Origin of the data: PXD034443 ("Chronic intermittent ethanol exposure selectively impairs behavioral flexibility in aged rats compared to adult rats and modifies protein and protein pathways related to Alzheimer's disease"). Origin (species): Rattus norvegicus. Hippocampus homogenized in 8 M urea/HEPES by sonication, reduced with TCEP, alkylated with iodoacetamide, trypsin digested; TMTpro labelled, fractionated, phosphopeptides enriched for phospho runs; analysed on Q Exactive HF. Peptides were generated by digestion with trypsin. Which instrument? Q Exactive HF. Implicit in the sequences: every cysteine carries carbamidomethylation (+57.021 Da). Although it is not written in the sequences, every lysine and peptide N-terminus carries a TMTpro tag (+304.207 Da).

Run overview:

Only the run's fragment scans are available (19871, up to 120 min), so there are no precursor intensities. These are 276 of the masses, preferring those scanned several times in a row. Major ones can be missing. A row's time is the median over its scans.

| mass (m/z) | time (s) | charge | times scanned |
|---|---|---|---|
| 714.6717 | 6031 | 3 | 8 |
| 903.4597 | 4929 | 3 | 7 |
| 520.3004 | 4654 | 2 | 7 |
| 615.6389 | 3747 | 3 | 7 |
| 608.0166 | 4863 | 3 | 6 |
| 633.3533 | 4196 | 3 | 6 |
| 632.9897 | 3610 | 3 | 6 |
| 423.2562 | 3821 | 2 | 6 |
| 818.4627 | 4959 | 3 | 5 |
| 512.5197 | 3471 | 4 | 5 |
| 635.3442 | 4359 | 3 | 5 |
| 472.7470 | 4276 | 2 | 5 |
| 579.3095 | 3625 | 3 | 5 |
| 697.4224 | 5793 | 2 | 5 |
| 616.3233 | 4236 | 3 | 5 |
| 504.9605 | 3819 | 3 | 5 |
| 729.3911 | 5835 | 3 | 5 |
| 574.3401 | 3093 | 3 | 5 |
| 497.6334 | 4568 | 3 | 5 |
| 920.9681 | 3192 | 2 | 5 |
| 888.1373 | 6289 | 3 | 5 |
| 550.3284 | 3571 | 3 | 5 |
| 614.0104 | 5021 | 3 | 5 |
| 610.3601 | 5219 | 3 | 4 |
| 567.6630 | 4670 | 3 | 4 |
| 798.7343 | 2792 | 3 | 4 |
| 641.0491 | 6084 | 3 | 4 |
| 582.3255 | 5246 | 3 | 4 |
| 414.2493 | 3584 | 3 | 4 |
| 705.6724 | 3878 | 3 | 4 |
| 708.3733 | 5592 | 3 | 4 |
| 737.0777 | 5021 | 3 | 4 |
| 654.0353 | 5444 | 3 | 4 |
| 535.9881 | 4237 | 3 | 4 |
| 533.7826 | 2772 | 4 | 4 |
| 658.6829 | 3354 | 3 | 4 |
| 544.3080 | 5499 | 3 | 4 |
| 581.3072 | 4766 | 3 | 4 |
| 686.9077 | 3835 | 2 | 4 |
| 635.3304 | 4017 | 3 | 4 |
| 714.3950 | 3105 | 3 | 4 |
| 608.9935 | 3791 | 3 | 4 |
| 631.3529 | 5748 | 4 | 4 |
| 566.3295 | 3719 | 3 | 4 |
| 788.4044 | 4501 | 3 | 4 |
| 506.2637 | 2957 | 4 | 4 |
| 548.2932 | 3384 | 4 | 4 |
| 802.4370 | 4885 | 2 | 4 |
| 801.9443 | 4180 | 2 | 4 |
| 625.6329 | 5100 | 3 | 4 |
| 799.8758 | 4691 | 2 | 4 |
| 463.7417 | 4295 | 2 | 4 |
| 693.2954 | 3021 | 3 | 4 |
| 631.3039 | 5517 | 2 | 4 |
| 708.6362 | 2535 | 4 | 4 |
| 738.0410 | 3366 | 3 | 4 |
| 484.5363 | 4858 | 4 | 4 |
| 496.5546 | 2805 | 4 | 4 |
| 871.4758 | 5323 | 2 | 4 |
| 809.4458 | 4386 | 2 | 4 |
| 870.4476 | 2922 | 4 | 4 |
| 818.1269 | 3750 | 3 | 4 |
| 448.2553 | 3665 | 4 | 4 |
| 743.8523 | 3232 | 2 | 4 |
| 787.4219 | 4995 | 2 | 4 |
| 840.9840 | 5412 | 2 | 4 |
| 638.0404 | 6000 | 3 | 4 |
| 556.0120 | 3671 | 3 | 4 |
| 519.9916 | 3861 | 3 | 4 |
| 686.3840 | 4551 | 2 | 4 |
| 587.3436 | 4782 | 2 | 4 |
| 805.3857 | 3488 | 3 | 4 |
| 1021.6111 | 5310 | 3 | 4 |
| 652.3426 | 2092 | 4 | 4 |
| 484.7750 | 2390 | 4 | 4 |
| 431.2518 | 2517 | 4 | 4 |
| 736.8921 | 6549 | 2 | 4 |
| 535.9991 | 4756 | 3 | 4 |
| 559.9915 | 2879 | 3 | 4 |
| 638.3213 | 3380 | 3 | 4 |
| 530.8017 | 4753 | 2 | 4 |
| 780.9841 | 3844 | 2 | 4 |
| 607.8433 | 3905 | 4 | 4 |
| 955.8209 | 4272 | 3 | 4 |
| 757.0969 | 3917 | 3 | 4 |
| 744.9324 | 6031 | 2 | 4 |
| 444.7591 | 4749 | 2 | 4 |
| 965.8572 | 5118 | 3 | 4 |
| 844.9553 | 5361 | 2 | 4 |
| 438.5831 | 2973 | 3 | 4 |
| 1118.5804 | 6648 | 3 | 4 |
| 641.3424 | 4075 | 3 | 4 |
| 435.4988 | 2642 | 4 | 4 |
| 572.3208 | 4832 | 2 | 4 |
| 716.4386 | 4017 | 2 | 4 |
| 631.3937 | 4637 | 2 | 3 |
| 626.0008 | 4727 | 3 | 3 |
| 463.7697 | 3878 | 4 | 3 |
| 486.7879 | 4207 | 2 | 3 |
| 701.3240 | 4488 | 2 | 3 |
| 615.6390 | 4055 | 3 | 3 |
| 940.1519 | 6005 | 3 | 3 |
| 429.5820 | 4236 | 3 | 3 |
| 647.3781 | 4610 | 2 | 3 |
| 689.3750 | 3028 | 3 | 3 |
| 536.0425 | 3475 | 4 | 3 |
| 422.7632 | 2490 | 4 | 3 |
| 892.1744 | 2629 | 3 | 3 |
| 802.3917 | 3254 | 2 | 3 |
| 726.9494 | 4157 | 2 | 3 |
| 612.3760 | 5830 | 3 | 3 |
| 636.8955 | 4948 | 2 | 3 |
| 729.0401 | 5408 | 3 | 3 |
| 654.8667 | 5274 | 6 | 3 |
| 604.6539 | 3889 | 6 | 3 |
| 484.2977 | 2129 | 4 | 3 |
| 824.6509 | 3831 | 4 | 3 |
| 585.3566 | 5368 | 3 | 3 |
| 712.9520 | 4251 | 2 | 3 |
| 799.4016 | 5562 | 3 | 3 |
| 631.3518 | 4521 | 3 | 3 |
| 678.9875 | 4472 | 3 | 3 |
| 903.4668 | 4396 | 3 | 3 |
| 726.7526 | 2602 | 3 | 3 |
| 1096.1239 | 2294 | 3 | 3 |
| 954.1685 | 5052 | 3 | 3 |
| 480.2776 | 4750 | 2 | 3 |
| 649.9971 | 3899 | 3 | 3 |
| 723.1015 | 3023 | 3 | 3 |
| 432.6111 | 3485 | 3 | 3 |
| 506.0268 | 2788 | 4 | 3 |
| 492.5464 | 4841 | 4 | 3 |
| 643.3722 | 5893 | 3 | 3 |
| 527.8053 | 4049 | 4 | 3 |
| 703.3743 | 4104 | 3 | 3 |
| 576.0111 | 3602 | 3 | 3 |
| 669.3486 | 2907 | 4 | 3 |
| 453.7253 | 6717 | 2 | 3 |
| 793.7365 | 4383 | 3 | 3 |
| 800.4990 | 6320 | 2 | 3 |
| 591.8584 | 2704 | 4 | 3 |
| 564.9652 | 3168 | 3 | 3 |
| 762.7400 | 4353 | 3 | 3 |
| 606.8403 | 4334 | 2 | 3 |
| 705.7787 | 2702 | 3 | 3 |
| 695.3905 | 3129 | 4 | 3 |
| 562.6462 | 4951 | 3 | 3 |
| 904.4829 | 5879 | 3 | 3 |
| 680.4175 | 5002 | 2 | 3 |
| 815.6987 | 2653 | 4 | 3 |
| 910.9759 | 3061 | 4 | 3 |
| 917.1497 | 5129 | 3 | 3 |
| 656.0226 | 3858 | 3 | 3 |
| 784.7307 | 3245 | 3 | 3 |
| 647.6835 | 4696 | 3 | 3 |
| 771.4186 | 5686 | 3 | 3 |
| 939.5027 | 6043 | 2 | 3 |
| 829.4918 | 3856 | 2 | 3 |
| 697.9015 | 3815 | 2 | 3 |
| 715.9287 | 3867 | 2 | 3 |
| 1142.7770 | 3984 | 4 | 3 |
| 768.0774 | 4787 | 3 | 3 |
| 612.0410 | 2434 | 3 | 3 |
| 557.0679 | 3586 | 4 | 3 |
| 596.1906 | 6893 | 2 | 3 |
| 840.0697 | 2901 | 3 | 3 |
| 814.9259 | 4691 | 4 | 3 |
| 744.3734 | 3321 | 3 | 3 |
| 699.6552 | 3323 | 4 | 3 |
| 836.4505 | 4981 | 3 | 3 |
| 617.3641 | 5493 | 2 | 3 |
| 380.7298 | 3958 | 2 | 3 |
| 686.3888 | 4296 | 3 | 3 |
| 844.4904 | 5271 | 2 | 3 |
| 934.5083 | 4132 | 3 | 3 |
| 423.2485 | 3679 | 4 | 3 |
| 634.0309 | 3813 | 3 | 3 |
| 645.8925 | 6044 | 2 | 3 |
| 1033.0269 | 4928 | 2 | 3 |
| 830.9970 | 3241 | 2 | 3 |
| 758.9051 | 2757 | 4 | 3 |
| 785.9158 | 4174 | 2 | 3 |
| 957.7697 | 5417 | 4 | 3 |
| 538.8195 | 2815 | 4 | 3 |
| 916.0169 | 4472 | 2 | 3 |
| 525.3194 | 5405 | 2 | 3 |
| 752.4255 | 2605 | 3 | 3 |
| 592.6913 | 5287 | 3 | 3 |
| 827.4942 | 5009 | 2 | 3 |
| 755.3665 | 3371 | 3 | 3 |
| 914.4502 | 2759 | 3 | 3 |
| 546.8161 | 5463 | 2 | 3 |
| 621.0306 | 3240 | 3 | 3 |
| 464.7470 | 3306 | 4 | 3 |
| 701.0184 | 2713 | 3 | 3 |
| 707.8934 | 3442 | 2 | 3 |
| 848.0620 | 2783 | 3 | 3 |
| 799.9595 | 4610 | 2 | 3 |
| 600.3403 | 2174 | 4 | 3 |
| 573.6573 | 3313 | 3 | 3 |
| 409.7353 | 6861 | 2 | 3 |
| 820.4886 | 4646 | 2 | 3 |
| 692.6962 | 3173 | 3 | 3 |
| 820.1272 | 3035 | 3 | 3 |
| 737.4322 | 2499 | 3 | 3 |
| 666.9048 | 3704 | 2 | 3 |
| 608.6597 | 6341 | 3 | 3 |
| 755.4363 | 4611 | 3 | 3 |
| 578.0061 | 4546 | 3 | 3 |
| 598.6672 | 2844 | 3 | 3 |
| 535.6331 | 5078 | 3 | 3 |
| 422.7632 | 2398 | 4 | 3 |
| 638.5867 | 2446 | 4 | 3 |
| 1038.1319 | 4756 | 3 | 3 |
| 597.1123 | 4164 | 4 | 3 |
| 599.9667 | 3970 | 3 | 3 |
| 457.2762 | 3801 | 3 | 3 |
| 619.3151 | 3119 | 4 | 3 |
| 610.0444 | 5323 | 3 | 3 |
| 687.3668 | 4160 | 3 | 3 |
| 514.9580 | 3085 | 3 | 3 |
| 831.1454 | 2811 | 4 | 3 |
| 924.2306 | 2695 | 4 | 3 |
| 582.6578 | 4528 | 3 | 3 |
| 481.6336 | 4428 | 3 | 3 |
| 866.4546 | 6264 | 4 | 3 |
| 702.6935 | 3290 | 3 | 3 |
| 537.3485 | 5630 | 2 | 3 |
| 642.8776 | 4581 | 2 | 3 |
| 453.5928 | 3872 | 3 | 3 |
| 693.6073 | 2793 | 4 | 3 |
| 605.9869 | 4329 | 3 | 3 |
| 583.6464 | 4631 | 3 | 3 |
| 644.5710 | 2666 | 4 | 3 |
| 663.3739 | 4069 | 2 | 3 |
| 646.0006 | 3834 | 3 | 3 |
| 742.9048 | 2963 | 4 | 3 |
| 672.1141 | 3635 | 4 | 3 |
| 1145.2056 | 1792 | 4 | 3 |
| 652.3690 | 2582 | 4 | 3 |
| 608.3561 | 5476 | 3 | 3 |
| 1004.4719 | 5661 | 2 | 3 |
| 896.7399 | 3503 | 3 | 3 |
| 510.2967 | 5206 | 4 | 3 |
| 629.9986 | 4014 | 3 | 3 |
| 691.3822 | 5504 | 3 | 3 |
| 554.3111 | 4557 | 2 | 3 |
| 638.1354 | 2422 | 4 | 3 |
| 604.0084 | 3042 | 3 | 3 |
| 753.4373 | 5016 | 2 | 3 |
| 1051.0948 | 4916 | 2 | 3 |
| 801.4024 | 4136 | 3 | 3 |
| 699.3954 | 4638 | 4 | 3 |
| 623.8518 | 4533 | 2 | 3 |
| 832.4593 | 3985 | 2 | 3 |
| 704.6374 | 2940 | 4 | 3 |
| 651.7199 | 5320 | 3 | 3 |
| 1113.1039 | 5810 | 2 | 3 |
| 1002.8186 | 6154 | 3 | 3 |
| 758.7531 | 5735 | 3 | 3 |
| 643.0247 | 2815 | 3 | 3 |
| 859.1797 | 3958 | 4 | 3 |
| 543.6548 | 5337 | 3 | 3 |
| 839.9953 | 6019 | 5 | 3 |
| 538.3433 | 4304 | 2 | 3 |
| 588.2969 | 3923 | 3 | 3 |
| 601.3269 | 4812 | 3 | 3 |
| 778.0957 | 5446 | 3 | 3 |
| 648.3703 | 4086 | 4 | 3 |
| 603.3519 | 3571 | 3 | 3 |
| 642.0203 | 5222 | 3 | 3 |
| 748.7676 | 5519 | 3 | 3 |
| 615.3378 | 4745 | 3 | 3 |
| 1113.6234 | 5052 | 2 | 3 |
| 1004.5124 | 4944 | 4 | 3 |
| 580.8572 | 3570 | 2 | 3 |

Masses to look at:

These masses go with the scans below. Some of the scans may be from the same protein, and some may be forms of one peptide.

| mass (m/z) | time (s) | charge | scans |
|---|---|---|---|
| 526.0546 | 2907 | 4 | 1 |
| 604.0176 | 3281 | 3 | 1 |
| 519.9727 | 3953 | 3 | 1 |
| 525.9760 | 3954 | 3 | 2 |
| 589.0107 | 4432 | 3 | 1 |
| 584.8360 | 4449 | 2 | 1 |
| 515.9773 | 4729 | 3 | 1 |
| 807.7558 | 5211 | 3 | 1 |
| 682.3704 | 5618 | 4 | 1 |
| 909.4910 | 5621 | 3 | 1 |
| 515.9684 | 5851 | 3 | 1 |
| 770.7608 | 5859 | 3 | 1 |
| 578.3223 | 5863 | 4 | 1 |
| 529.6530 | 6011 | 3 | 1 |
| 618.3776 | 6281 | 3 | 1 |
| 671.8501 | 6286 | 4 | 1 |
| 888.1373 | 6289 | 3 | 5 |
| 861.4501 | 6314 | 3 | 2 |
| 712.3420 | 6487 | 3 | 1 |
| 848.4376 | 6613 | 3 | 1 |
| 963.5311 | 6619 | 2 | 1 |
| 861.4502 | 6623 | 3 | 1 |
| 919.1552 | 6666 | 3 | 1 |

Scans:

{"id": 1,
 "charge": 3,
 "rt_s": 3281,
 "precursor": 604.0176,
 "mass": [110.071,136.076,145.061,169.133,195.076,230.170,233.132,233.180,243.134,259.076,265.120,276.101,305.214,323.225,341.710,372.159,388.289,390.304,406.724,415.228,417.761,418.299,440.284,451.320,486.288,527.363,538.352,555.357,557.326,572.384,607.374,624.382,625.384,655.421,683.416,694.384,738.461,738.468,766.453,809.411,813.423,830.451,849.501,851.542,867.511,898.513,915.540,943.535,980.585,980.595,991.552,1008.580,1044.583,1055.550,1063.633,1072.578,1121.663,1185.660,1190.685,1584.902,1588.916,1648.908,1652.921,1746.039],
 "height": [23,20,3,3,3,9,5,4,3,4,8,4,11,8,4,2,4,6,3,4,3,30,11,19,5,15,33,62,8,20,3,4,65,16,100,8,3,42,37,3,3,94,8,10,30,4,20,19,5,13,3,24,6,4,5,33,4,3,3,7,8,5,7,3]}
Proposed peptide: LHQM[Oxidation]IELSSK
Estimated confidence: 99%
Source protein: Heat shock 70 kDa protein 12A (Hspa12a, A0A8I6A691)
Peak labels: 110.07 (imm H), 243.13 (internal IE), 276.10 (internal QM[Oxidation]), 305.21 (intact tag), 390.30 (a1), 406.72 (b4-H2O++), 418.30 (b1), 451.32 (y1), 527.36 (a2), 538.35 (y2), 555.36 (b2), 607.37 (y3-H2O), 625.38 (y3), 655.42 (a3), 683.42 (b3), 738.47 (y4), 766.45 (b4-CH4SO), 813.42 (b4-NH3), 830.45 (b4), 849.50 (y5-H2O), 867.51 (y5), 915.54 (a5), 943.54 (b5), 980.60 (y6), 1008.58 (b6-CH4SO), 1044.58 (a6), 1055.55 (b6-NH3), 1063.63 (y7-CH4SO), 1072.58 (b6), 1121.66 (b7-CH4SO), 1185.66 (b7)

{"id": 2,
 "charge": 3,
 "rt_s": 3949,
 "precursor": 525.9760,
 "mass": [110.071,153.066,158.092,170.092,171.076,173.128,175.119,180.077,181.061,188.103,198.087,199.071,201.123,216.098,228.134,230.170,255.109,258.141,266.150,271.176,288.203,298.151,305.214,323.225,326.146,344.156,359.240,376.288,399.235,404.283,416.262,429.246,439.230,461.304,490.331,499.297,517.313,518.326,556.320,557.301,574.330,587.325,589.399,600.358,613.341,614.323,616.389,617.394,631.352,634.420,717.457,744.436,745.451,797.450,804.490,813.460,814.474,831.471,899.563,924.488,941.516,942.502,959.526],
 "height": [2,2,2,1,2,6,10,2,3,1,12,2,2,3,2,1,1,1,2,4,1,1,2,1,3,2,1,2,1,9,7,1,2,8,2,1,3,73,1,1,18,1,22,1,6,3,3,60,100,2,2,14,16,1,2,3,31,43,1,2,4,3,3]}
Proposed peptide: VGGVQSLGGTGALR
Estimated confidence: 99%
Source protein: Aspartate aminotransferase, cytoplasmic (Got1, P13221)
Peak labels: 158.09 (y1-NH3), 173.13 (internal SL-CO), 175.12 (y1), 188.10 (internal QS-CO), 198.09 (internal QS-H2O), 201.12 (internal SL), 216.10 (internal QS), 228.13 (internal VQ), 271.18 (y2-NH3), 288.20 (y2), 305.21 (intact tag), 359.24 (y3), 376.29 (a1), 399.24 (y4-NH3), 404.28 (b1), 416.26 (y4), 461.30 (b2), 490.33 (a3), 499.30 (y5-H2O), 517.31 (y5), 518.33 (b3), 556.32 (y6-H2O), 557.30 (y6-NH3), 574.33 (y6), 589.40 (a4), 613.34 (y7-H2O), 614.32 (y7-NH3), 617.39 (b4), 631.35 (y7), 717.46 (a5), 744.44 (y8), 745.45 (b5), 813.46 (y9-H2O), 814.47 (b6-H2O), 831.47 (y9), 941.52 (y10-H2O), 942.50 (y10-NH3), 959.53 (y10)

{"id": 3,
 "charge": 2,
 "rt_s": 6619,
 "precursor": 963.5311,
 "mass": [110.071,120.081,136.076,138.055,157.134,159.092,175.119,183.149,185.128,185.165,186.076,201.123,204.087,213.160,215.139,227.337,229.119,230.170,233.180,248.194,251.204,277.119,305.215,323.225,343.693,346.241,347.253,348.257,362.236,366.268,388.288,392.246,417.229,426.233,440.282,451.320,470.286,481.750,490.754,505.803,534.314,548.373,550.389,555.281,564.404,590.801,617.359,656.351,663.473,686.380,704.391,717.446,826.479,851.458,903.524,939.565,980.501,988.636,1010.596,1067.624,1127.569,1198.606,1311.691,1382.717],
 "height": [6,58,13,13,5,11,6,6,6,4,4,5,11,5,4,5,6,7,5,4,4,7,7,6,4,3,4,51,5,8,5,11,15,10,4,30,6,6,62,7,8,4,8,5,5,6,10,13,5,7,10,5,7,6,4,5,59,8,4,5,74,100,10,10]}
Proposed peptide: GPGTSFEFALAIVEAL
Estimated confidence: 99%
Source protein: Parkinson disease protein 7 homolog (Park7, O88767)
Peak labels: 120.08 (imm F), 185.13 (y2-H2O), 185.17 (internal IV-CO), 201.12 (internal VE-CO), 213.16 (internal IV), 229.12 (internal VE), 277.12 (internal FE), 305.22 (intact tag), 362.24 (b1), 617.36 (b4), 686.38 (b5-H2O), 704.39 (b5), 851.46 (b6), 980.50 (b7), 1127.57 (b8), 1198.61 (b9), 1311.69 (b10), 1382.72 (b11)

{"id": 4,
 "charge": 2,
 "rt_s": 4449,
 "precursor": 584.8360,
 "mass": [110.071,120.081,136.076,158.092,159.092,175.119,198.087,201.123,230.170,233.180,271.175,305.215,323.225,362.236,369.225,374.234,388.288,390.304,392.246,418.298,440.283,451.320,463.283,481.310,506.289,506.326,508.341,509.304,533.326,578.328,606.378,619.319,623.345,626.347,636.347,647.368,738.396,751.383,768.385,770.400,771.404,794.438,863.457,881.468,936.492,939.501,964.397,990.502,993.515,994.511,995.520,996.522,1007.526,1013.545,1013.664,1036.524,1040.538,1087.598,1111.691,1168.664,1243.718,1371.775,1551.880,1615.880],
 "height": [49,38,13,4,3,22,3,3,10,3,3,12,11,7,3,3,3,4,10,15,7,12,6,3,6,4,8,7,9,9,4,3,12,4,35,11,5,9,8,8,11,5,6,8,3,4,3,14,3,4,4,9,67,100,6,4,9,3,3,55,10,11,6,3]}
Proposed peptide: LDNFSLR
Estimated confidence: 99%
Source protein: Tyrosine-protein kinase Mer (Mertk, P57097)
Peak labels: 120.08 (imm F), 158.09 (y1-NH3), 175.12 (y1), 271.18 (y2-NH3), 305.22 (intact tag), 390.30 (a1), 418.30 (b1), 533.33 (b2), 619.32 (y5-NH3), 636.35 (y5), 647.37 (b3), 794.44 (b4), 863.46 (b5-H2O), 881.47 (b5), 1168.66 (precursor)

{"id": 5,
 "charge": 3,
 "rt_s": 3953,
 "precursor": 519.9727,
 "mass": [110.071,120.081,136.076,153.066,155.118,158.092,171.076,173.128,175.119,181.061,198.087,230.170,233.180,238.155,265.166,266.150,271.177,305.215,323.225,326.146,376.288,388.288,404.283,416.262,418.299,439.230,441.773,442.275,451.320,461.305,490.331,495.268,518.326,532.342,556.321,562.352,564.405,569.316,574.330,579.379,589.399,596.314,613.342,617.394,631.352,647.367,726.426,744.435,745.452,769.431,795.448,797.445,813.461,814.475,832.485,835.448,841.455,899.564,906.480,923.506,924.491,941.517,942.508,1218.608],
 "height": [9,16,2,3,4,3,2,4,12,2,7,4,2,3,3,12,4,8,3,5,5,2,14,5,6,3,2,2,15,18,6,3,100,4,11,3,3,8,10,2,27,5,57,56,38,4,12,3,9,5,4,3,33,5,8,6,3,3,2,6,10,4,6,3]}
Against scan 2, the neutral mass is about 18.01 Da lighter. Recurring here: that scan's b1, b2, b3, b4, b5, y1 and y4. Shifted by that mass: scan 2's y6 to 556.32, y7 to 613.34, y8 to 726.43, y9 to 813.46, y10 to 941.52.
Proposed peptide: VGGVQSLGGT[Dehydrated]GALR
Estimated confidence: 75%
Source protein: Aspartate aminotransferase, cytoplasmic (Got1, P13221), if the peptide is right
Peak labels: 158.09 (y1-NH3), 175.12 (y1), 198.09 (internal GGT[Dehydrated]), 271.18 (y2-NH3), 305.22 (intact tag), 376.29 (a1), 404.28 (b1), 416.26 (y4), 461.31 (b2), 490.33 (a3), 518.33 (b3), 556.32 (y6), 589.40 (a4), 596.31 (y7-NH3), 613.34 (y7), 617.39 (b4), 726.43 (y8), 745.45 (b5), 795.45 (y9-H2O), 813.46 (y9), 814.48 (b6-H2O), 832.49 (b6), 923.51 (y10-H2O), 924.49 (y10-NH3), 941.52 (y10)

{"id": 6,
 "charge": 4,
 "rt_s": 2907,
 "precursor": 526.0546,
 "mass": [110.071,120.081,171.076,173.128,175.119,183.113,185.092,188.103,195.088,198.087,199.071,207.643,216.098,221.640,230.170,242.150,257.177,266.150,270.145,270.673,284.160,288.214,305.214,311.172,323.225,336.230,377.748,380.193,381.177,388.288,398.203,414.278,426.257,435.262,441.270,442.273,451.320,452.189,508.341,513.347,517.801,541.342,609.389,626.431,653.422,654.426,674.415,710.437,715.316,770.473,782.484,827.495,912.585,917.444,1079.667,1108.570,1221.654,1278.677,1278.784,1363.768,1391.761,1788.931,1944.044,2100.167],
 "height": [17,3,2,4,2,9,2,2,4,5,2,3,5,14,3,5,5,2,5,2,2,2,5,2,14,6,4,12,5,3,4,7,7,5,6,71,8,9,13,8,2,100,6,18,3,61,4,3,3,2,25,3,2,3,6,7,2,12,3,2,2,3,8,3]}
Proposed peptide: HGAGEPPSALGLTTGK
Estimated confidence: 80%
Source protein: Transmembrane protein 94 (Tmem94, A0ABK0LYW9), if the peptide is right
Peak labels: 110.07 (imm H), 221.64 (b1++), 242.15 (internal ALG), 305.21 (intact tag), 381.18 (internal GEPP), 414.28 (a1), 442.27 (b1), 451.32 (y1), 508.34 (y2), 609.39 (y3), 710.44 (y4), 1108.57 (b9), 1221.65 (b10), 1278.68 (b11), 1363.77 (a12), 1391.76 (b12)

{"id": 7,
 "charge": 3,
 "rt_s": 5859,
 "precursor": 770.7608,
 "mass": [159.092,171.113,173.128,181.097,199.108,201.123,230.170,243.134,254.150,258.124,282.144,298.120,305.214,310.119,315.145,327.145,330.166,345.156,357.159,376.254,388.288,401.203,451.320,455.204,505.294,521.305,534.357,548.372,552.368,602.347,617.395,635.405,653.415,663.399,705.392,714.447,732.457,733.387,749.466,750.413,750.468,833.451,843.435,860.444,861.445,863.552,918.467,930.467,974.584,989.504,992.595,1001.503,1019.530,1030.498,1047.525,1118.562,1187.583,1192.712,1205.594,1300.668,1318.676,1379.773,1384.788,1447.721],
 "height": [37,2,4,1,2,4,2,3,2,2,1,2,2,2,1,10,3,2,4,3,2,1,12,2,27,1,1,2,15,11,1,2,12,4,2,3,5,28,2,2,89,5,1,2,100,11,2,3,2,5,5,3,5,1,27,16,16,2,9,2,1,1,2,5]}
Proposed peptide: AEPMQWASLELPTTK
Estimated confidence: 99%
Source protein: Cysteine and histidine-rich domain-containing protein 1 (Chordc1, D4A4T9)
Peak labels: 159.09 (imm W), 171.11 (internal PT-CO), 173.13 (internal SL-CO), 181.10 (internal PT-H2O), 199.11 (internal PT), 201.12 (internal SL), 243.13 (internal LE), 258.12 (internal WA), 305.21 (intact tag), 315.15 (internal QW), 327.15 (internal WAS-H2O), 330.17 (internal SLE), 345.16 (internal WAS), 357.16 (internal PMQ), 376.25 (b1), 401.20 (internal ASLE), 451.32 (y1), 505.29 (b2), 534.36 (y2-H2O), 552.37 (y2), 602.35 (b3), 635.41 (y3-H2O), 653.42 (y3), 705.39 (a4), 732.46 (y4-H2O), 733.39 (b4), 750.47 (y4), 833.45 (a5), 843.44 (b5-H2O), 861.45 (b5), 863.55 (y5), 974.58 (y6-H2O), 992.60 (y6), 1019.53 (a6), 1030.50 (b6-NH3), 1047.53 (b6), 1118.56 (b7), 1187.58 (b8-H2O), 1192.71 (y8), 1205.59 (b8), 1300.67 (b9-H2O), 1318.68 (b9), 1447.72 (b10)

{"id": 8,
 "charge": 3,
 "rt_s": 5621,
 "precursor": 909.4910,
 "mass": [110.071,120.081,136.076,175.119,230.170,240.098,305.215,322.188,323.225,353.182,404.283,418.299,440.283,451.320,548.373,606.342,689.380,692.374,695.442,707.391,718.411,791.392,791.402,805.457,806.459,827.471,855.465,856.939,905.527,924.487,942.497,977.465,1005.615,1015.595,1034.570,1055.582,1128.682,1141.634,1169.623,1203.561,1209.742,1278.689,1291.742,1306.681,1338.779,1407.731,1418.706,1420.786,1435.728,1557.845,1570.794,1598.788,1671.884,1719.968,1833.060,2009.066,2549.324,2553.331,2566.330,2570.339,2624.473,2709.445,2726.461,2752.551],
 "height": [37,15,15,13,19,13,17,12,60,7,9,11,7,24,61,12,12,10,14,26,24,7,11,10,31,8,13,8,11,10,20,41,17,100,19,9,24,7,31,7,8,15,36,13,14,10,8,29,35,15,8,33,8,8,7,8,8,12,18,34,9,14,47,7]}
Proposed peptide: IANDHSLNHEYLPILGLAEFR
Estimated confidence: 99%
Source protein: Aspartate aminotransferase, cytoplasmic (Got1, P13221)
Peak labels: 110.07 (imm H), 120.08 (imm F), 136.08 (imm Y), 175.12 (y1), 305.22 (intact tag), 322.19 (y2), 418.30 (b1), 692.37 (y6), 718.41 (b4), 791.39 (b11-NH3++), 805.46 (y7), 827.47 (a5), 855.47 (b5), 924.49 (b6-H2O), 942.50 (b6), 1015.60 (y9), 1055.58 (b7), 1128.68 (y10), 1141.63 (a8), 1169.62 (b8), 1278.69 (a9), 1291.74 (y11), 1306.68 (b9), 1407.73 (a10), 1418.71 (b10-NH3), 1420.79 (y12), 1435.73 (b10), 1557.85 (y13), 1570.79 (a11), 1598.79 (b11), 1671.88 (y14), 2009.07 (y17), 2726.46 (precursor)

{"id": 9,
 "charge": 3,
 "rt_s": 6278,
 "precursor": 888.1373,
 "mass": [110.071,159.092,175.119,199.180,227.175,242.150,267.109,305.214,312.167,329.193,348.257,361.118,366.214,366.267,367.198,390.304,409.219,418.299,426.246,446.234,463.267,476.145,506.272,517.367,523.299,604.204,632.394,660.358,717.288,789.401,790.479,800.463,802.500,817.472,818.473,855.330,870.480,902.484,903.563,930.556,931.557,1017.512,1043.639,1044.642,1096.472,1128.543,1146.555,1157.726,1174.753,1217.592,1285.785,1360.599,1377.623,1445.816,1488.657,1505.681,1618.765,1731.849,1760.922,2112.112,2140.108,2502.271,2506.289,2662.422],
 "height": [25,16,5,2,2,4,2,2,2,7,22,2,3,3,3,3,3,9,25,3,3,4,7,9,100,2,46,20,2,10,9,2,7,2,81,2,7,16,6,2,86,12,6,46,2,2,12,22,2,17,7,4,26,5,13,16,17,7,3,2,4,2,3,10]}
Proposed peptide: LVDWIILQCAEDIEHPPPGR
Estimated confidence: 99%
Source protein: Transgelin-3 (Tagln3, P37805)
Peak labels: 110.07 (imm H), 159.09 (imm W), 175.12 (y1), 199.18 (internal II-CO), 227.18 (internal II), 242.15 (internal LQ), 267.11 (internal EH), 305.21 (intact tag), 312.17 (y3-NH3), 329.19 (y3), 361.12 (internal CAE), 390.30 (a1), 409.22 (y4-NH3), 418.30 (b1), 426.25 (y4), 476.15 (internal CAED), 506.27 (y5-NH3), 517.37 (b2), 523.30 (y5), 632.39 (b3), 660.36 (y6), 789.40 (y7), 790.48 (a4), 800.46 (b4-H2O), 818.47 (b4), 902.48 (y8), 903.56 (a5), 931.56 (b5), 1017.51 (y9), 1044.64 (b6), 1128.54 (y10-H2O), 1146.56 (y10), 1157.73 (b7), 1217.59 (y11), 1285.79 (b8), 1360.60 (y12-NH3), 1377.62 (y12), 1445.82 (b9), 1488.66 (y13-NH3), 1505.68 (y13), 1618.77 (y14), 1731.85 (y15), 1760.92 (b12), 2112.11 (a15), 2140.11 (b15)

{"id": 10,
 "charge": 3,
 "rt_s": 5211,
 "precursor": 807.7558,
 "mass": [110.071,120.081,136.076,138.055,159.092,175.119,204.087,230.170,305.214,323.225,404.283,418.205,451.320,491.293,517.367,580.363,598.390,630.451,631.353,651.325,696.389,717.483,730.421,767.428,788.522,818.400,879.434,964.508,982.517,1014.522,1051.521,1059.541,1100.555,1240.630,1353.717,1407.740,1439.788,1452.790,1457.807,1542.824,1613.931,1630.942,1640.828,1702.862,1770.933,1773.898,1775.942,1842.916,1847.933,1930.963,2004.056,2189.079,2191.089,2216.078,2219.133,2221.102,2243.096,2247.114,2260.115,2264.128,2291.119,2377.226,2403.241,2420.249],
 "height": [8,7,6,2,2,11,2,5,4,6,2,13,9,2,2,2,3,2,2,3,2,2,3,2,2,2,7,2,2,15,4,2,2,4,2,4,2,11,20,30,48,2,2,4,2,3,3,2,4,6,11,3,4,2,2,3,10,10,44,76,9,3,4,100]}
Proposed peptide: WCLDTALSRPVTALDNER
Estimated confidence: 99%
Source protein: Transmembrane protein 94 (Tmem94, A0ABK0LYW9)
Peak labels: 159.09 (imm W), 175.12 (y1), 305.21 (intact tag), 418.21 (y3), 491.29 (b1), 651.33 (b2), 818.40 (y7), 879.43 (b4), 1014.52 (y9), 1051.52 (b6), 1240.63 (y11-NH3), 1353.72 (y12-NH3), 1407.74 (b9), 1542.82 (y14), 1640.83 (y15-NH3), 1770.93 (y16), 1775.94 (b13), 1930.96 (y17), 2004.06 (b15)

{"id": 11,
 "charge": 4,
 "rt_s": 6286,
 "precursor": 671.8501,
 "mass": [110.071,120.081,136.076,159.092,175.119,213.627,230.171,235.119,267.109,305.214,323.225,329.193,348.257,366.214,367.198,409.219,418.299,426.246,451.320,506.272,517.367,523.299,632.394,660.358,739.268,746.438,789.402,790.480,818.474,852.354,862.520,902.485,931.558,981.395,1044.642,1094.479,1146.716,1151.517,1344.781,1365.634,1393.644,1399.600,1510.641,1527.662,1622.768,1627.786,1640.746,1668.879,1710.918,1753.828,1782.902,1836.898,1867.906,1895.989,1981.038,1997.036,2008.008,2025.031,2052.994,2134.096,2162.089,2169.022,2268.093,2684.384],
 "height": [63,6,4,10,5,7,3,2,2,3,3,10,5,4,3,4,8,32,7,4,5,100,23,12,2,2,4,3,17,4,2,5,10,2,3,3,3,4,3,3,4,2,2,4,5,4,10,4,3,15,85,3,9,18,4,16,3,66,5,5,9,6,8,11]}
Against scan 9, this peptide measures about 21.98 Da heavier. Recurring here: scan 9's b6, y1, y3, y4, y5, y6, y7 and y8. Shifted by that mass: that scan's b12 to 1782.90, b15 to 2162.09, y12 to 1399.60, y13 to 1527.66, y14 to 1640.75.
Proposed peptide: LVDWIILQCAEDIEHPPPGR plus a sodium ion in place of a proton (+21.982 Da), site not determined
Estimated confidence: 90%
Source protein: Transgelin-3 (Tagln3, P37805)
Peak labels: 110.07 (imm H), 159.09 (imm W), 175.12 (y1), 213.63 (y4++), 235.12 (internal HP), 267.11 (internal EH), 305.21 (intact tag), 329.19 (y3), 409.22 (y4-NH3), 418.30 (b1), 426.25 (y4), 506.27 (y5-NH3), 517.37 (b2), 523.30 (y5), 632.39 (b3), 660.36 (y6), 789.40 (y7), 790.48 (a4), 818.47 (b4), 902.49 (y8), 931.56 (b5), 1044.64 (b6), 1151.52 (y10-NH3), 1399.60 (y12), 1510.64 (y13-NH3), 1527.66 (y13), 1640.75 (y14), 1753.83 (y15), 1782.90 (b12), 1895.99 (b13), 1997.04 (a14), 2008.01 (b14-NH3), 2025.03 (b14), 2052.99 (y17), 2134.10 (a15), 2162.09 (b15), 2684.38 (precursor)

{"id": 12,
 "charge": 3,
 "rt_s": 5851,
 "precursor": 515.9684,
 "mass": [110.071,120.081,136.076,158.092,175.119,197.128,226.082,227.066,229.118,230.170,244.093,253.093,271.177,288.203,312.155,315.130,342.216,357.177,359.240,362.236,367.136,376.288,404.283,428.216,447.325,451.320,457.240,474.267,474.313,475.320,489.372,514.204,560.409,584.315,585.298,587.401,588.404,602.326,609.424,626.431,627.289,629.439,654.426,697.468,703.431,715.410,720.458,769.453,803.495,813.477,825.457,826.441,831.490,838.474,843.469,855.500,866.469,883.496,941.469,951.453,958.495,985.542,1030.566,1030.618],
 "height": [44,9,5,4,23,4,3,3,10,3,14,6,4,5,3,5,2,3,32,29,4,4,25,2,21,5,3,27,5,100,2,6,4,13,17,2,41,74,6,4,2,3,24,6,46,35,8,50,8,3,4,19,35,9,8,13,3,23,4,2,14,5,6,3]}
Proposed peptide: GIIDQIQDALR
Estimated confidence: 99%
Source protein: Transmembrane protein 94 (Tmem94, A0ABK0LYW9)
Peak labels: 158.09 (y1-NH3), 175.12 (y1), 229.12 (internal ID), 244.09 (internal DQ), 271.18 (y2-NH3), 288.20 (y2), 315.13 (internal QDA), 342.22 (y3-NH3), 357.18 (internal IDQ), 359.24 (y3), 362.24 (b1), 428.22 (internal IQDA), 447.33 (a2), 457.24 (y4-NH3), 474.27 (y4), 475.32 (b2), 560.41 (a3), 584.32 (y5-H2O), 585.30 (y5-NH3), 588.40 (b3), 602.33 (y5), 703.43 (b4), 715.41 (y6), 803.50 (a5), 813.48 (b5-H2O), 825.46 (y7-H2O), 826.44 (y7-NH3), 831.49 (b5), 843.47 (y7), 941.47 (y8-NH3), 958.50 (y8)

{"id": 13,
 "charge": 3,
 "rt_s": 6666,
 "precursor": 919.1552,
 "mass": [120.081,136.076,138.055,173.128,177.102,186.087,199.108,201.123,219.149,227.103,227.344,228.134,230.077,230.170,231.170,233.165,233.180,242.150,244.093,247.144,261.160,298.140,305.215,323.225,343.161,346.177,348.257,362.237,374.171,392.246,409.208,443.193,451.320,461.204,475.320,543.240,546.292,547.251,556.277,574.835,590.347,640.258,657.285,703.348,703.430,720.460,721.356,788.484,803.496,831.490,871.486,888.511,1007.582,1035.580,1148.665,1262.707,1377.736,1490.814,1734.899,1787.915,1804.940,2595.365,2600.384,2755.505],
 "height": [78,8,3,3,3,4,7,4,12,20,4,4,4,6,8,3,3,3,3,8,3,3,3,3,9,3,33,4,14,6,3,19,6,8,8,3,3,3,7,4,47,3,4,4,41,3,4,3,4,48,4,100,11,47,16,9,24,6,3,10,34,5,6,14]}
Proposed peptide: GLDLQGFLNDLENAPEFSIFVL
Estimated confidence: 99%
Source protein: Aspartate aminotransferase, cytoplasmic (Got1, P13221)
Peak labels: 120.08 (imm F), 173.13 (internal SI-CO), 186.09 (internal QG), 199.11 (internal PE-CO), 201.12 (internal SI), 219.15 (internal FV-CO), 227.10 (internal PE), 228.13 (internal LN), 230.08 (internal ND), 231.17 (y2), 233.17 (internal FL-CO), 242.15 (internal LQ), 244.09 (internal EN), 247.14 (internal FV), 261.16 (internal FL), 298.14 (internal APE), 305.22 (intact tag), 343.16 (internal LND), 362.24 (b1), 374.17 (internal PEF), 461.20 (internal PEFS), 475.32 (b2), 590.35 (b3), 703.43 (b4), 721.36 (internal PEFSIF), 803.50 (a5), 831.49 (b5), 871.49 (b6-NH3), 888.51 (b6), 1007.58 (a7), 1035.58 (b7), 1148.67 (b8), 1262.71 (b9), 1377.74 (b10), 1490.81 (b11), 1787.92 (b14-NH3), 1804.94 (b14)

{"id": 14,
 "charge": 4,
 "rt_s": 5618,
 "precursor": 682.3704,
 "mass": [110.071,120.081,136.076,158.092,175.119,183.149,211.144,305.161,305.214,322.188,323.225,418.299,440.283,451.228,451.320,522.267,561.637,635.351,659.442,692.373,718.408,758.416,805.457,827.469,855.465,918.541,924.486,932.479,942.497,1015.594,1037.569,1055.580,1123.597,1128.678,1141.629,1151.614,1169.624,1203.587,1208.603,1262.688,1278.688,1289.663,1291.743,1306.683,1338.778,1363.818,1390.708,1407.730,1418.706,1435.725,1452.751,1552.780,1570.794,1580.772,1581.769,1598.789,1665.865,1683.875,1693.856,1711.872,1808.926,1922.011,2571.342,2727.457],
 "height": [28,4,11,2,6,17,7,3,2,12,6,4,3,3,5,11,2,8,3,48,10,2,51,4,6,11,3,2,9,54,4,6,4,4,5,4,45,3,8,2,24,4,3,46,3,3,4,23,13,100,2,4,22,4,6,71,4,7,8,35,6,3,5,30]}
The same neutral mass as scan 8, in a different charge state and at about the same time. Recurring here: that scan's b11, y1, y2, y6, y7, y9, y10 and y11.
Proposed peptide: IANDHSLNHEYLPILGLAEFR
Estimated confidence: 99%
Source protein: Aspartate aminotransferase, cytoplasmic (Got1, P13221)
Peak labels: 110.07 (imm H), 120.08 (imm F), 136.08 (imm Y), 158.09 (y1-NH3), 175.12 (y1), 183.15 (internal LP-CO), 211.14 (internal LP), 305.16 (y2-NH3), 305.21 (intact tag), 322.19 (y2), 418.30 (b1), 451.23 (y3), 522.27 (y4), 635.35 (y5), 692.37 (y6), 718.41 (b4), 805.46 (y7), 827.47 (a5), 855.47 (b5), 918.54 (y8), 924.49 (b6-H2O), 942.50 (b6), 1015.59 (y9), 1037.57 (b7-H2O), 1055.58 (b7), 1128.68 (y10), 1141.63 (a8), 1151.61 (b8-H2O), 1169.62 (b8), 1278.69 (a9), 1289.66 (b9-NH3), 1291.74 (y11), 1306.68 (b9), 1407.73 (a10), 1418.71 (b10-NH3), 1435.73 (b10), 1570.79 (a11), 1580.77 (b11-H2O), 1581.77 (b11-NH3), 1598.79 (b11), 1683.88 (a12), 1693.86 (b12-H2O), 1711.87 (b12), 1808.93 (b13), 1922.01 (b14)

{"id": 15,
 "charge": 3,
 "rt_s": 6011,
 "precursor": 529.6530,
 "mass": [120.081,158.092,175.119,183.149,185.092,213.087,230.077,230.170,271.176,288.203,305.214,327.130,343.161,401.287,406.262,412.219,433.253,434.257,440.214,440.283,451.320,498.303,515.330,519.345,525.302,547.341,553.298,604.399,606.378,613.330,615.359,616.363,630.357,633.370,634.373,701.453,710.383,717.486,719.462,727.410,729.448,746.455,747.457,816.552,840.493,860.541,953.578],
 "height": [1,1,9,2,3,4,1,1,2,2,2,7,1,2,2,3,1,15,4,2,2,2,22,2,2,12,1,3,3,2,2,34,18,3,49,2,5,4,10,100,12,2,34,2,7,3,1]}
Proposed peptide: EISLLPDNLLR
Estimated confidence: 99%
Source protein: [Pyruvate dehydrogenase (acetyl-transferring)] kinase isozyme 1, mitochondrial (Pdk1, Q63065)
Peak labels: 158.09 (y1-NH3), 175.12 (y1), 185.09 (internal PD-CO), 213.09 (internal PD), 230.08 (internal DN), 271.18 (y2-NH3), 288.20 (y2), 305.21 (intact tag), 327.13 (internal PDN), 343.16 (internal DNL), 401.29 (y3), 406.26 (a1), 434.26 (b1), 440.21 (internal LPDN), 498.30 (y4-NH3), 515.33 (y4), 519.35 (a2), 547.34 (b2), 553.30 (internal PDNLL), 606.38 (a3), 613.33 (y5-NH3), 616.36 (b3-H2O), 630.36 (y5), 634.37 (b3), 710.38 (y6-NH3), 719.46 (a4), 727.41 (y6), 729.45 (b4-H2O), 747.46 (b4), 840.49 (y7), 860.54 (b5), 953.58 (y8)

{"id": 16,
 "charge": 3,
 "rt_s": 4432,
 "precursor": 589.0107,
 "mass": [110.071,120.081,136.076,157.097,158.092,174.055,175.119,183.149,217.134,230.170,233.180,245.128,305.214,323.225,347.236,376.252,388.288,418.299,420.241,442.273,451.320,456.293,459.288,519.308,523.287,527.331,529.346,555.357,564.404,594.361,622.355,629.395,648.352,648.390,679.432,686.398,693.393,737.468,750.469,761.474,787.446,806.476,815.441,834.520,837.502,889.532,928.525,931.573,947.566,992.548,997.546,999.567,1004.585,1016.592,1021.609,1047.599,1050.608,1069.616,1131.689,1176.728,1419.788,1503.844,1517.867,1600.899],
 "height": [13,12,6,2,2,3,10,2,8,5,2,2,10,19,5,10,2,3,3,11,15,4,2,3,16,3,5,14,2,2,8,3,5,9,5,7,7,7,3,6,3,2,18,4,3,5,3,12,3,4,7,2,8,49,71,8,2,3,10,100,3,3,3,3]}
Proposed peptide: HLMELSALDK
Estimated confidence: 99%
Source protein: ATP-dependent DNA/RNA helicase DHX36 (Dhx36, D4A2Z8)
Peak labels: 110.07 (imm H), 305.21 (intact tag), 442.27 (b1), 451.32 (y1), 555.36 (b2), 679.43 (y3), 686.40 (b3), 750.47 (y4), 787.45 (a4), 815.44 (b4), 837.50 (y5), 928.53 (b5), 997.55 (b6-H2O)

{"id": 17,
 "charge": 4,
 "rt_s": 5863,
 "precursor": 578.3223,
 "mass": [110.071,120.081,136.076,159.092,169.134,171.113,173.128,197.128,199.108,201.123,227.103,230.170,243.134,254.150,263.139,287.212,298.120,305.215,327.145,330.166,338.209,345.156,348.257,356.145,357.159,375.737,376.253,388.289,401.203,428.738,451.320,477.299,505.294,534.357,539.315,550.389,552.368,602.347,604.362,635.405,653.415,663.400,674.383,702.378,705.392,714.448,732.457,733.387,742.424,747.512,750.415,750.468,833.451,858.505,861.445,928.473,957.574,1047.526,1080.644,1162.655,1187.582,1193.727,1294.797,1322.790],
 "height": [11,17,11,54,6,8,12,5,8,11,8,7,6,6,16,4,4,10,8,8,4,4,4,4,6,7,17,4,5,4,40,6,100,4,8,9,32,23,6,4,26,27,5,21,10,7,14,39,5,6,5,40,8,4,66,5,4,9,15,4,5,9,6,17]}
Same neutral mass as scan 7, at another charge and at about the same time. The peaks in common include scan 7's b3, b4, b5, b6, y1, y2, y3 and y4.
Proposed peptide: AEPMQWASLELPTTK
Estimated confidence: 99%
Source protein: Cysteine and histidine-rich domain-containing protein 1 (Chordc1, D4A4T9)
Peak labels: 159.09 (imm W), 171.11 (internal PT-CO), 173.13 (internal SL-CO), 199.11 (internal PT), 201.12 (internal SL), 227.10 (internal EP), 243.13 (internal LE), 305.22 (intact tag), 327.15 (internal WAS-H2O), 330.17 (internal SLE), 345.16 (internal WAS), 348.26 (a1), 357.16 (internal PMQ), 375.74 (y4++), 376.25 (b1), 401.20 (internal ASLE), 451.32 (y1), 477.30 (a2), 505.29 (b2), 534.36 (y2-H2O), 552.37 (y2), 602.35 (b3), 635.41 (y3-H2O), 653.42 (y3), 705.39 (a4), 732.46 (y4-H2O), 733.39 (b4), 750.47 (y4), 833.45 (a5), 861.45 (b5), 1047.53 (b6), 1187.58 (b8-H2O)

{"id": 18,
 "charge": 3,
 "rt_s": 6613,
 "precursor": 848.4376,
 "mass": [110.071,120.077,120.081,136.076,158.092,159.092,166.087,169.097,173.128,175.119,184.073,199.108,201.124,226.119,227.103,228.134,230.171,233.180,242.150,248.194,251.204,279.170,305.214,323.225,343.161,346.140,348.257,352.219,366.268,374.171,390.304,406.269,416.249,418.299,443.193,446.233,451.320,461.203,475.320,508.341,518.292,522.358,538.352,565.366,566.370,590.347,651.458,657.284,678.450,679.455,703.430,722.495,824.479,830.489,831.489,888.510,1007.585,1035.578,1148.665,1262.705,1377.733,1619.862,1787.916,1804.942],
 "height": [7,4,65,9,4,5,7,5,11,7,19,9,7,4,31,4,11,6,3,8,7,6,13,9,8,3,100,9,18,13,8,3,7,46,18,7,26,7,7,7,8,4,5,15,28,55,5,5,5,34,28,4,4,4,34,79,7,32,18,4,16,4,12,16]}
Relative to scan 13, the neutral mass is about 212.15 Da lighter. Recurring here: scan 13's b4, b5, b6, b7, b8, b9, b10 and b14.
Proposed peptide: GLDLQGFLNDLENAPEFSIF
Estimated confidence: 98%
Source protein: Aspartate aminotransferase, cytoplasmic (Got1, P13221)
Peak labels: 120.08 (imm F), 166.09 (y1), 279.17 (y2), 305.21 (intact tag), 343.16 (internal LND), 374.17 (internal PEF), 461.20 (internal PEFS), 475.32 (b2), 590.35 (b3), 703.43 (b4), 831.49 (b5), 888.51 (b6), 1007.59 (a7), 1035.58 (b7), 1148.67 (b8), 1262.71 (b9), 1377.73 (b10), 1619.86 (b12), 1787.92 (b14-NH3), 1804.94 (b14)

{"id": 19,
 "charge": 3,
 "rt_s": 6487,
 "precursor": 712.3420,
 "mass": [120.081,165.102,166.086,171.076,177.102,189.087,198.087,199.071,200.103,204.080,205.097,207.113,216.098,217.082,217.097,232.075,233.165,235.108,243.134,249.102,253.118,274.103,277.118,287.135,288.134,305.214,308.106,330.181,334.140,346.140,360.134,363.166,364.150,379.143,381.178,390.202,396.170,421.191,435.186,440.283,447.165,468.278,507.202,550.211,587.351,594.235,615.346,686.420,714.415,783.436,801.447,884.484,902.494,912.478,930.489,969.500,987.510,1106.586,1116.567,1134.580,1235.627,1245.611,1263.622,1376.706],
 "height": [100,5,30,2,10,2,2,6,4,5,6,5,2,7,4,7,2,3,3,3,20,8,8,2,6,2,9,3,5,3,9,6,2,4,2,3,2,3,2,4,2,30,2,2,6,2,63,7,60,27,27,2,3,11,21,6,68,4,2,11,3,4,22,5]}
Proposed peptide: YFVSEGFELFCAQSF
Estimated confidence: 99%
Source protein: Aspartate aminotransferase, cytoplasmic (Got1, P13221)
Peak labels: 120.08 (imm F), 166.09 (y1), 177.10 (internal GF-CO), 189.09 (internal SE-CO), 198.09 (internal QS-H2O), 199.07 (internal SE-H2O), 200.10 (internal AQ), 204.08 (internal CA-CO), 205.10 (internal GF), 216.10 (internal QS), 217.08 (internal SE), 232.08 (internal CA), 235.11 (y2-H2O), 243.13 (internal EL), 253.12 (y2), 274.10 (internal SEG), 277.12 (internal FE), 287.14 (internal AQS), 305.21 (intact tag), 308.11 (internal FC), 334.14 (internal EGF), 360.13 (internal CAQ), 363.17 (y3-H2O), 364.15 (y3-NH3), 379.14 (internal FCA), 381.18 (y3), 390.20 (internal FEL), 421.19 (internal LFC), 435.19 (y4-NH3), 440.28 (a1), 447.17 (internal CAQS), 468.28 (b1), 507.20 (internal FCAQ), 587.35 (a2), 594.24 (y5-H2O), 615.35 (b2), 686.42 (a3), 714.42 (b3), 783.44 (b4-H2O), 801.45 (b4), 902.49 (a5), 912.48 (b5-H2O), 930.49 (b5), 969.50 (b6-H2O), 987.51 (b6), 1106.59 (a7), 1116.57 (b7-H2O), 1134.58 (b7), 1235.63 (a8), 1245.61 (b8-H2O), 1263.62 (b8), 1376.71 (b9)

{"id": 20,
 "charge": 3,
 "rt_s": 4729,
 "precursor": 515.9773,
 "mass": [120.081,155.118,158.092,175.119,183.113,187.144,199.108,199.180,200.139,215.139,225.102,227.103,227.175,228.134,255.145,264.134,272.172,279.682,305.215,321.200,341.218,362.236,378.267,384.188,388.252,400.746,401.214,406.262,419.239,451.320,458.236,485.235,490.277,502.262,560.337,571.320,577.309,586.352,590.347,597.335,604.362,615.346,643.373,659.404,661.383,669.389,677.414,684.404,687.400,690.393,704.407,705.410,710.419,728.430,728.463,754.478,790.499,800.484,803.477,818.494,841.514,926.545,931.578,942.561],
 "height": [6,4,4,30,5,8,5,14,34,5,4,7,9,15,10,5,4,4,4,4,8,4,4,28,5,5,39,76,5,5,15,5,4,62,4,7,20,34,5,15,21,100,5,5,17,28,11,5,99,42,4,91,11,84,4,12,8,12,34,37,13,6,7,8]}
Proposed peptide: TPTTILLTPER
Estimated confidence: 99%
Source protein: Heat shock 70 kDa protein 12A (Hspa12a, A0A8I6A691)
Peak labels: 158.09 (y1-NH3), 175.12 (y1), 187.14 (internal TI-CO), 199.11 (internal PT), 199.18 (internal IL-CO), 215.14 (internal TI), 227.10 (internal PE), 227.18 (internal IL), 305.22 (intact tag), 378.27 (a1), 384.19 (y3-NH3), 401.21 (y3), 406.26 (b1), 485.24 (y4-NH3), 502.26 (y4), 586.35 (b3-H2O), 597.34 (y5-H2O), 604.36 (b3), 615.35 (y5), 677.41 (a4), 687.40 (b4-H2O), 705.41 (b4), 710.42 (y6-H2O), 728.43 (y6), 790.50 (a5), 800.48 (b5-H2O), 818.49 (b5), 841.51 (y7), 931.58 (b6), 942.56 (y8)

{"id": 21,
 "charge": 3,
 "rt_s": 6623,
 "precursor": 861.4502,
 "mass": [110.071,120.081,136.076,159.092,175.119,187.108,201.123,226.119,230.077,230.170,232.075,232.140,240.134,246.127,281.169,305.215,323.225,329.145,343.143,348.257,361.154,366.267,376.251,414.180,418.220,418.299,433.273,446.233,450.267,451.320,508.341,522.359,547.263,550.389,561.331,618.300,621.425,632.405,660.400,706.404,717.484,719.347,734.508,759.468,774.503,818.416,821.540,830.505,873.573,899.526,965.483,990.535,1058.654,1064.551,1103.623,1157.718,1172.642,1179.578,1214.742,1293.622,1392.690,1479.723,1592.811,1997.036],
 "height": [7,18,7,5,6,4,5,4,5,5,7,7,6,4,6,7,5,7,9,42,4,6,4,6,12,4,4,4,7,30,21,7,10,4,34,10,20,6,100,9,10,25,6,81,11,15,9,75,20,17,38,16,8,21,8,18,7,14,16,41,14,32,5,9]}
Proposed peptide: GAQVVACLSVNDVFVTAEWGR
Estimated confidence: 98%
Source protein: Peroxiredoxin-5 (Prdx5, A0A0G2JSS8)
Peak labels: 120.08 (imm F), 159.09 (imm W), 175.12 (y1), 187.11 (internal SV), 201.12 (internal LS), 230.08 (internal ND), 232.08 (internal AC), 232.14 (y2), 305.22 (intact tag), 329.15 (internal VND), 343.14 (internal CLS-H2O), 361.15 (internal CLS), 418.22 (y3), 433.27 (b2), 547.26 (y4), 561.33 (b3), 618.30 (y5), 632.41 (a4), 660.40 (b4), 719.35 (y6), 759.47 (b5), 818.42 (y7), 830.51 (b6), 965.48 (y8), 990.54 (b7), 1064.55 (y9), 1103.62 (b8), 1172.64 (b9-H2O), 1179.58 (y10), 1293.62 (y11), 1392.69 (y12), 1479.72 (y13), 1592.81 (y14)

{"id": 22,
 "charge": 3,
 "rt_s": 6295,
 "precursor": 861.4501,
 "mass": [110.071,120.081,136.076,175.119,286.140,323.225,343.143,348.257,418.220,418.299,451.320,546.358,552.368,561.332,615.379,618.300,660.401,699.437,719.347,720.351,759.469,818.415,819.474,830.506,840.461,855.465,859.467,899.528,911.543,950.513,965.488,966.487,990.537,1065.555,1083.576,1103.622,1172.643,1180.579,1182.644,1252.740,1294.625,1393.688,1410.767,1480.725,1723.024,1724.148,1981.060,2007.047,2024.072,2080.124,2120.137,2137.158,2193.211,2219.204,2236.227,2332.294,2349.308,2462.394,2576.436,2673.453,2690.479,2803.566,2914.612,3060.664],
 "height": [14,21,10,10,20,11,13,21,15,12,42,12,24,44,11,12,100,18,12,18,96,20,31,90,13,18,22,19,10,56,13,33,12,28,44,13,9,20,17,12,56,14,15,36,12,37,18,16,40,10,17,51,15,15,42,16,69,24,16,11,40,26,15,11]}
Same precursor as scan 21, but 5 min earlier. Shared peaks include scan 21's b7, b8, y1, y3, y5, y6, y7 and y8.
Proposed peptide: GAQVVACLSVNDVFVTAEWGR
Estimated confidence: 99%
Source protein: Peroxiredoxin-5 (Prdx5, A0A0G2JSS8)
Peak labels: 120.08 (imm F), 175.12 (y1), 418.22 (y3), 561.33 (b3), 618.30 (y5), 660.40 (b4), 719.35 (y6), 759.47 (b5), 818.42 (y7), 830.51 (b6), 965.49 (y8), 990.54 (b7), 1103.62 (b8), 1172.64 (b9-H2O)

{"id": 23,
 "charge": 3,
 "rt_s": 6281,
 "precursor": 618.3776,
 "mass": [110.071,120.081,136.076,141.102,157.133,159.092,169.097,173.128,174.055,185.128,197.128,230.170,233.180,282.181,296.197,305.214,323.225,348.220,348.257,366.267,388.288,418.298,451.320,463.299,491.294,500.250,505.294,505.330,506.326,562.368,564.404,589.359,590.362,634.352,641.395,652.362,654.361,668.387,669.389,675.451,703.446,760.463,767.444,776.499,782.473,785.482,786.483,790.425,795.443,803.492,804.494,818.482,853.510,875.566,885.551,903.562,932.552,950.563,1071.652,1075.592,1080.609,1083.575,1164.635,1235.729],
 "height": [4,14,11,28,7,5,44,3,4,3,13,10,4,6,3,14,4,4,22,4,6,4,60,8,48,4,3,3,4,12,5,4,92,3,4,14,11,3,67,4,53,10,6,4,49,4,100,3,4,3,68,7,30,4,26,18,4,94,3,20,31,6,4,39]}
Proposed peptide: WVITVPAIW[Dioxidation]K
Estimated confidence: 85%
Source protein: Heat shock 70 kDa protein 12A (Hspa12a, A0A8I6A691)
Peak labels: 141.10 (internal PA-CO), 157.13 (internal AI-CO), 159.09 (imm W), 169.10 (internal PA), 185.13 (internal AI), 197.13 (internal VP), 282.18 (internal PAI), 305.21 (intact tag), 451.32 (y1), 463.30 (a1), 491.29 (b1), 500.25 (internal PAIW[Dioxidation]), 562.37 (a2), 590.36 (b2), 652.36 (y2-NH3), 669.39 (y2), 675.45 (a3), 703.45 (b3), 776.50 (a4), 782.47 (y3), 786.48 (b4-H2O), 804.49 (b4), 853.51 (y4), 875.57 (a5), 885.55 (b5-H2O), 903.56 (b5), 950.56 (y5), 1071.65 (b7)

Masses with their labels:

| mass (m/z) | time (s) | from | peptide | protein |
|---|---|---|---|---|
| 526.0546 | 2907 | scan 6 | HGAGEPPSALGLTTGK (uncertain) | Tmem94, if the peptide is right |
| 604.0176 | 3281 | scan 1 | LHQM[Oxidation]IELSSK | Hspa12a |
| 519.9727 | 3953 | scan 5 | VGGVQSLGGT[Dehydrated]GALR (uncertain) | Got1, if the peptide is right |
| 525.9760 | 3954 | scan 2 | VGGVQSLGGTGALR | Got1 |
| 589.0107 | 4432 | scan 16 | HLMELSALDK | Dhx36 |
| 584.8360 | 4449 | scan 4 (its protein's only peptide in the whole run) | LDNFSLR | Mertk (rests on one peptide) |
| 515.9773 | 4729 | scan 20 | TPTTILLTPER | Hspa12a |
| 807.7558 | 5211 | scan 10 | WCLDTALSRPVTALDNER | Tmem94 |
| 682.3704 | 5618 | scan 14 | IANDHSLNHEYLPILGLAEFR | Got1 |
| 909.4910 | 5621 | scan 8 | IANDHSLNHEYLPILGLAEFR | Got1 |
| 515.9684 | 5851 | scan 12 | GIIDQIQDALR | Tmem94 |
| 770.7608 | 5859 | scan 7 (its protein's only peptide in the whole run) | AEPMQWASLELPTTK | Chordc1 (rests on one peptide) |
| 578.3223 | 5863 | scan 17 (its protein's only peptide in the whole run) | AEPMQWASLELPTTK | Chordc1 (rests on one peptide) |
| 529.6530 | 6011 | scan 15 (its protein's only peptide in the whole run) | EISLLPDNLLR | Pdk1 (rests on one peptide) |
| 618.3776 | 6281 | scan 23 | WVITVPAIW[Dioxidation]K | Hspa12a |
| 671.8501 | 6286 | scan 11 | LVDWIILQCAEDIEHPPPGR, carrying a sodium ion in place of a proton (+21.982 Da) at an undetermined site | Tagln3 |
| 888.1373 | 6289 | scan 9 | LVDWIILQCAEDIEHPPPGR | Tagln3 |
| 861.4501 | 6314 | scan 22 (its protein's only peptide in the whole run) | GAQVVACLSVNDVFVTAEWGR | Prdx5 (rests on one peptide) |
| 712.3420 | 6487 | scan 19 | YFVSEGFELFCAQSF | Got1 |
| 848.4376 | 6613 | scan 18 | GLDLQGFLNDLENAPEFSIF | Got1 |
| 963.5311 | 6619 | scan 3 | GPGTSFEFALAIVEAL | Park7 |
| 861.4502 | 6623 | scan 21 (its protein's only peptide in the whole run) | GAQVVACLSVNDVFVTAEWGR | Prdx5 (rests on one peptide) |
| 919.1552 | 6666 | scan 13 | GLDLQGFLNDLENAPEFSIFVL | Got1 |

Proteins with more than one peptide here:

- Scans 1, 20 and 23: 3 peptides of Heat shock 70 kDa protein 12A (Hspa12a, A0A8I6A691). These scans cover residues 115-125, 215-224 and 267-276 of its 691 residues.
- Scans 2, 8, 13, 14, 18 and 19: 5 peptides of Aspartate aminotransferase, cytoplasmic (Got1, P13221). These scans cover residues 61-81, 101-114, 168-189 and 243-257 of its 413 residues. Scan 5 may belong here too.
- Scans 10 and 12: 2 peptides of Transmembrane protein 94 (Tmem94, A0ABK0LYW9). These scans cover residues 140-150 and 266-283 of its 1370 residues. Scan 6 may belong here too.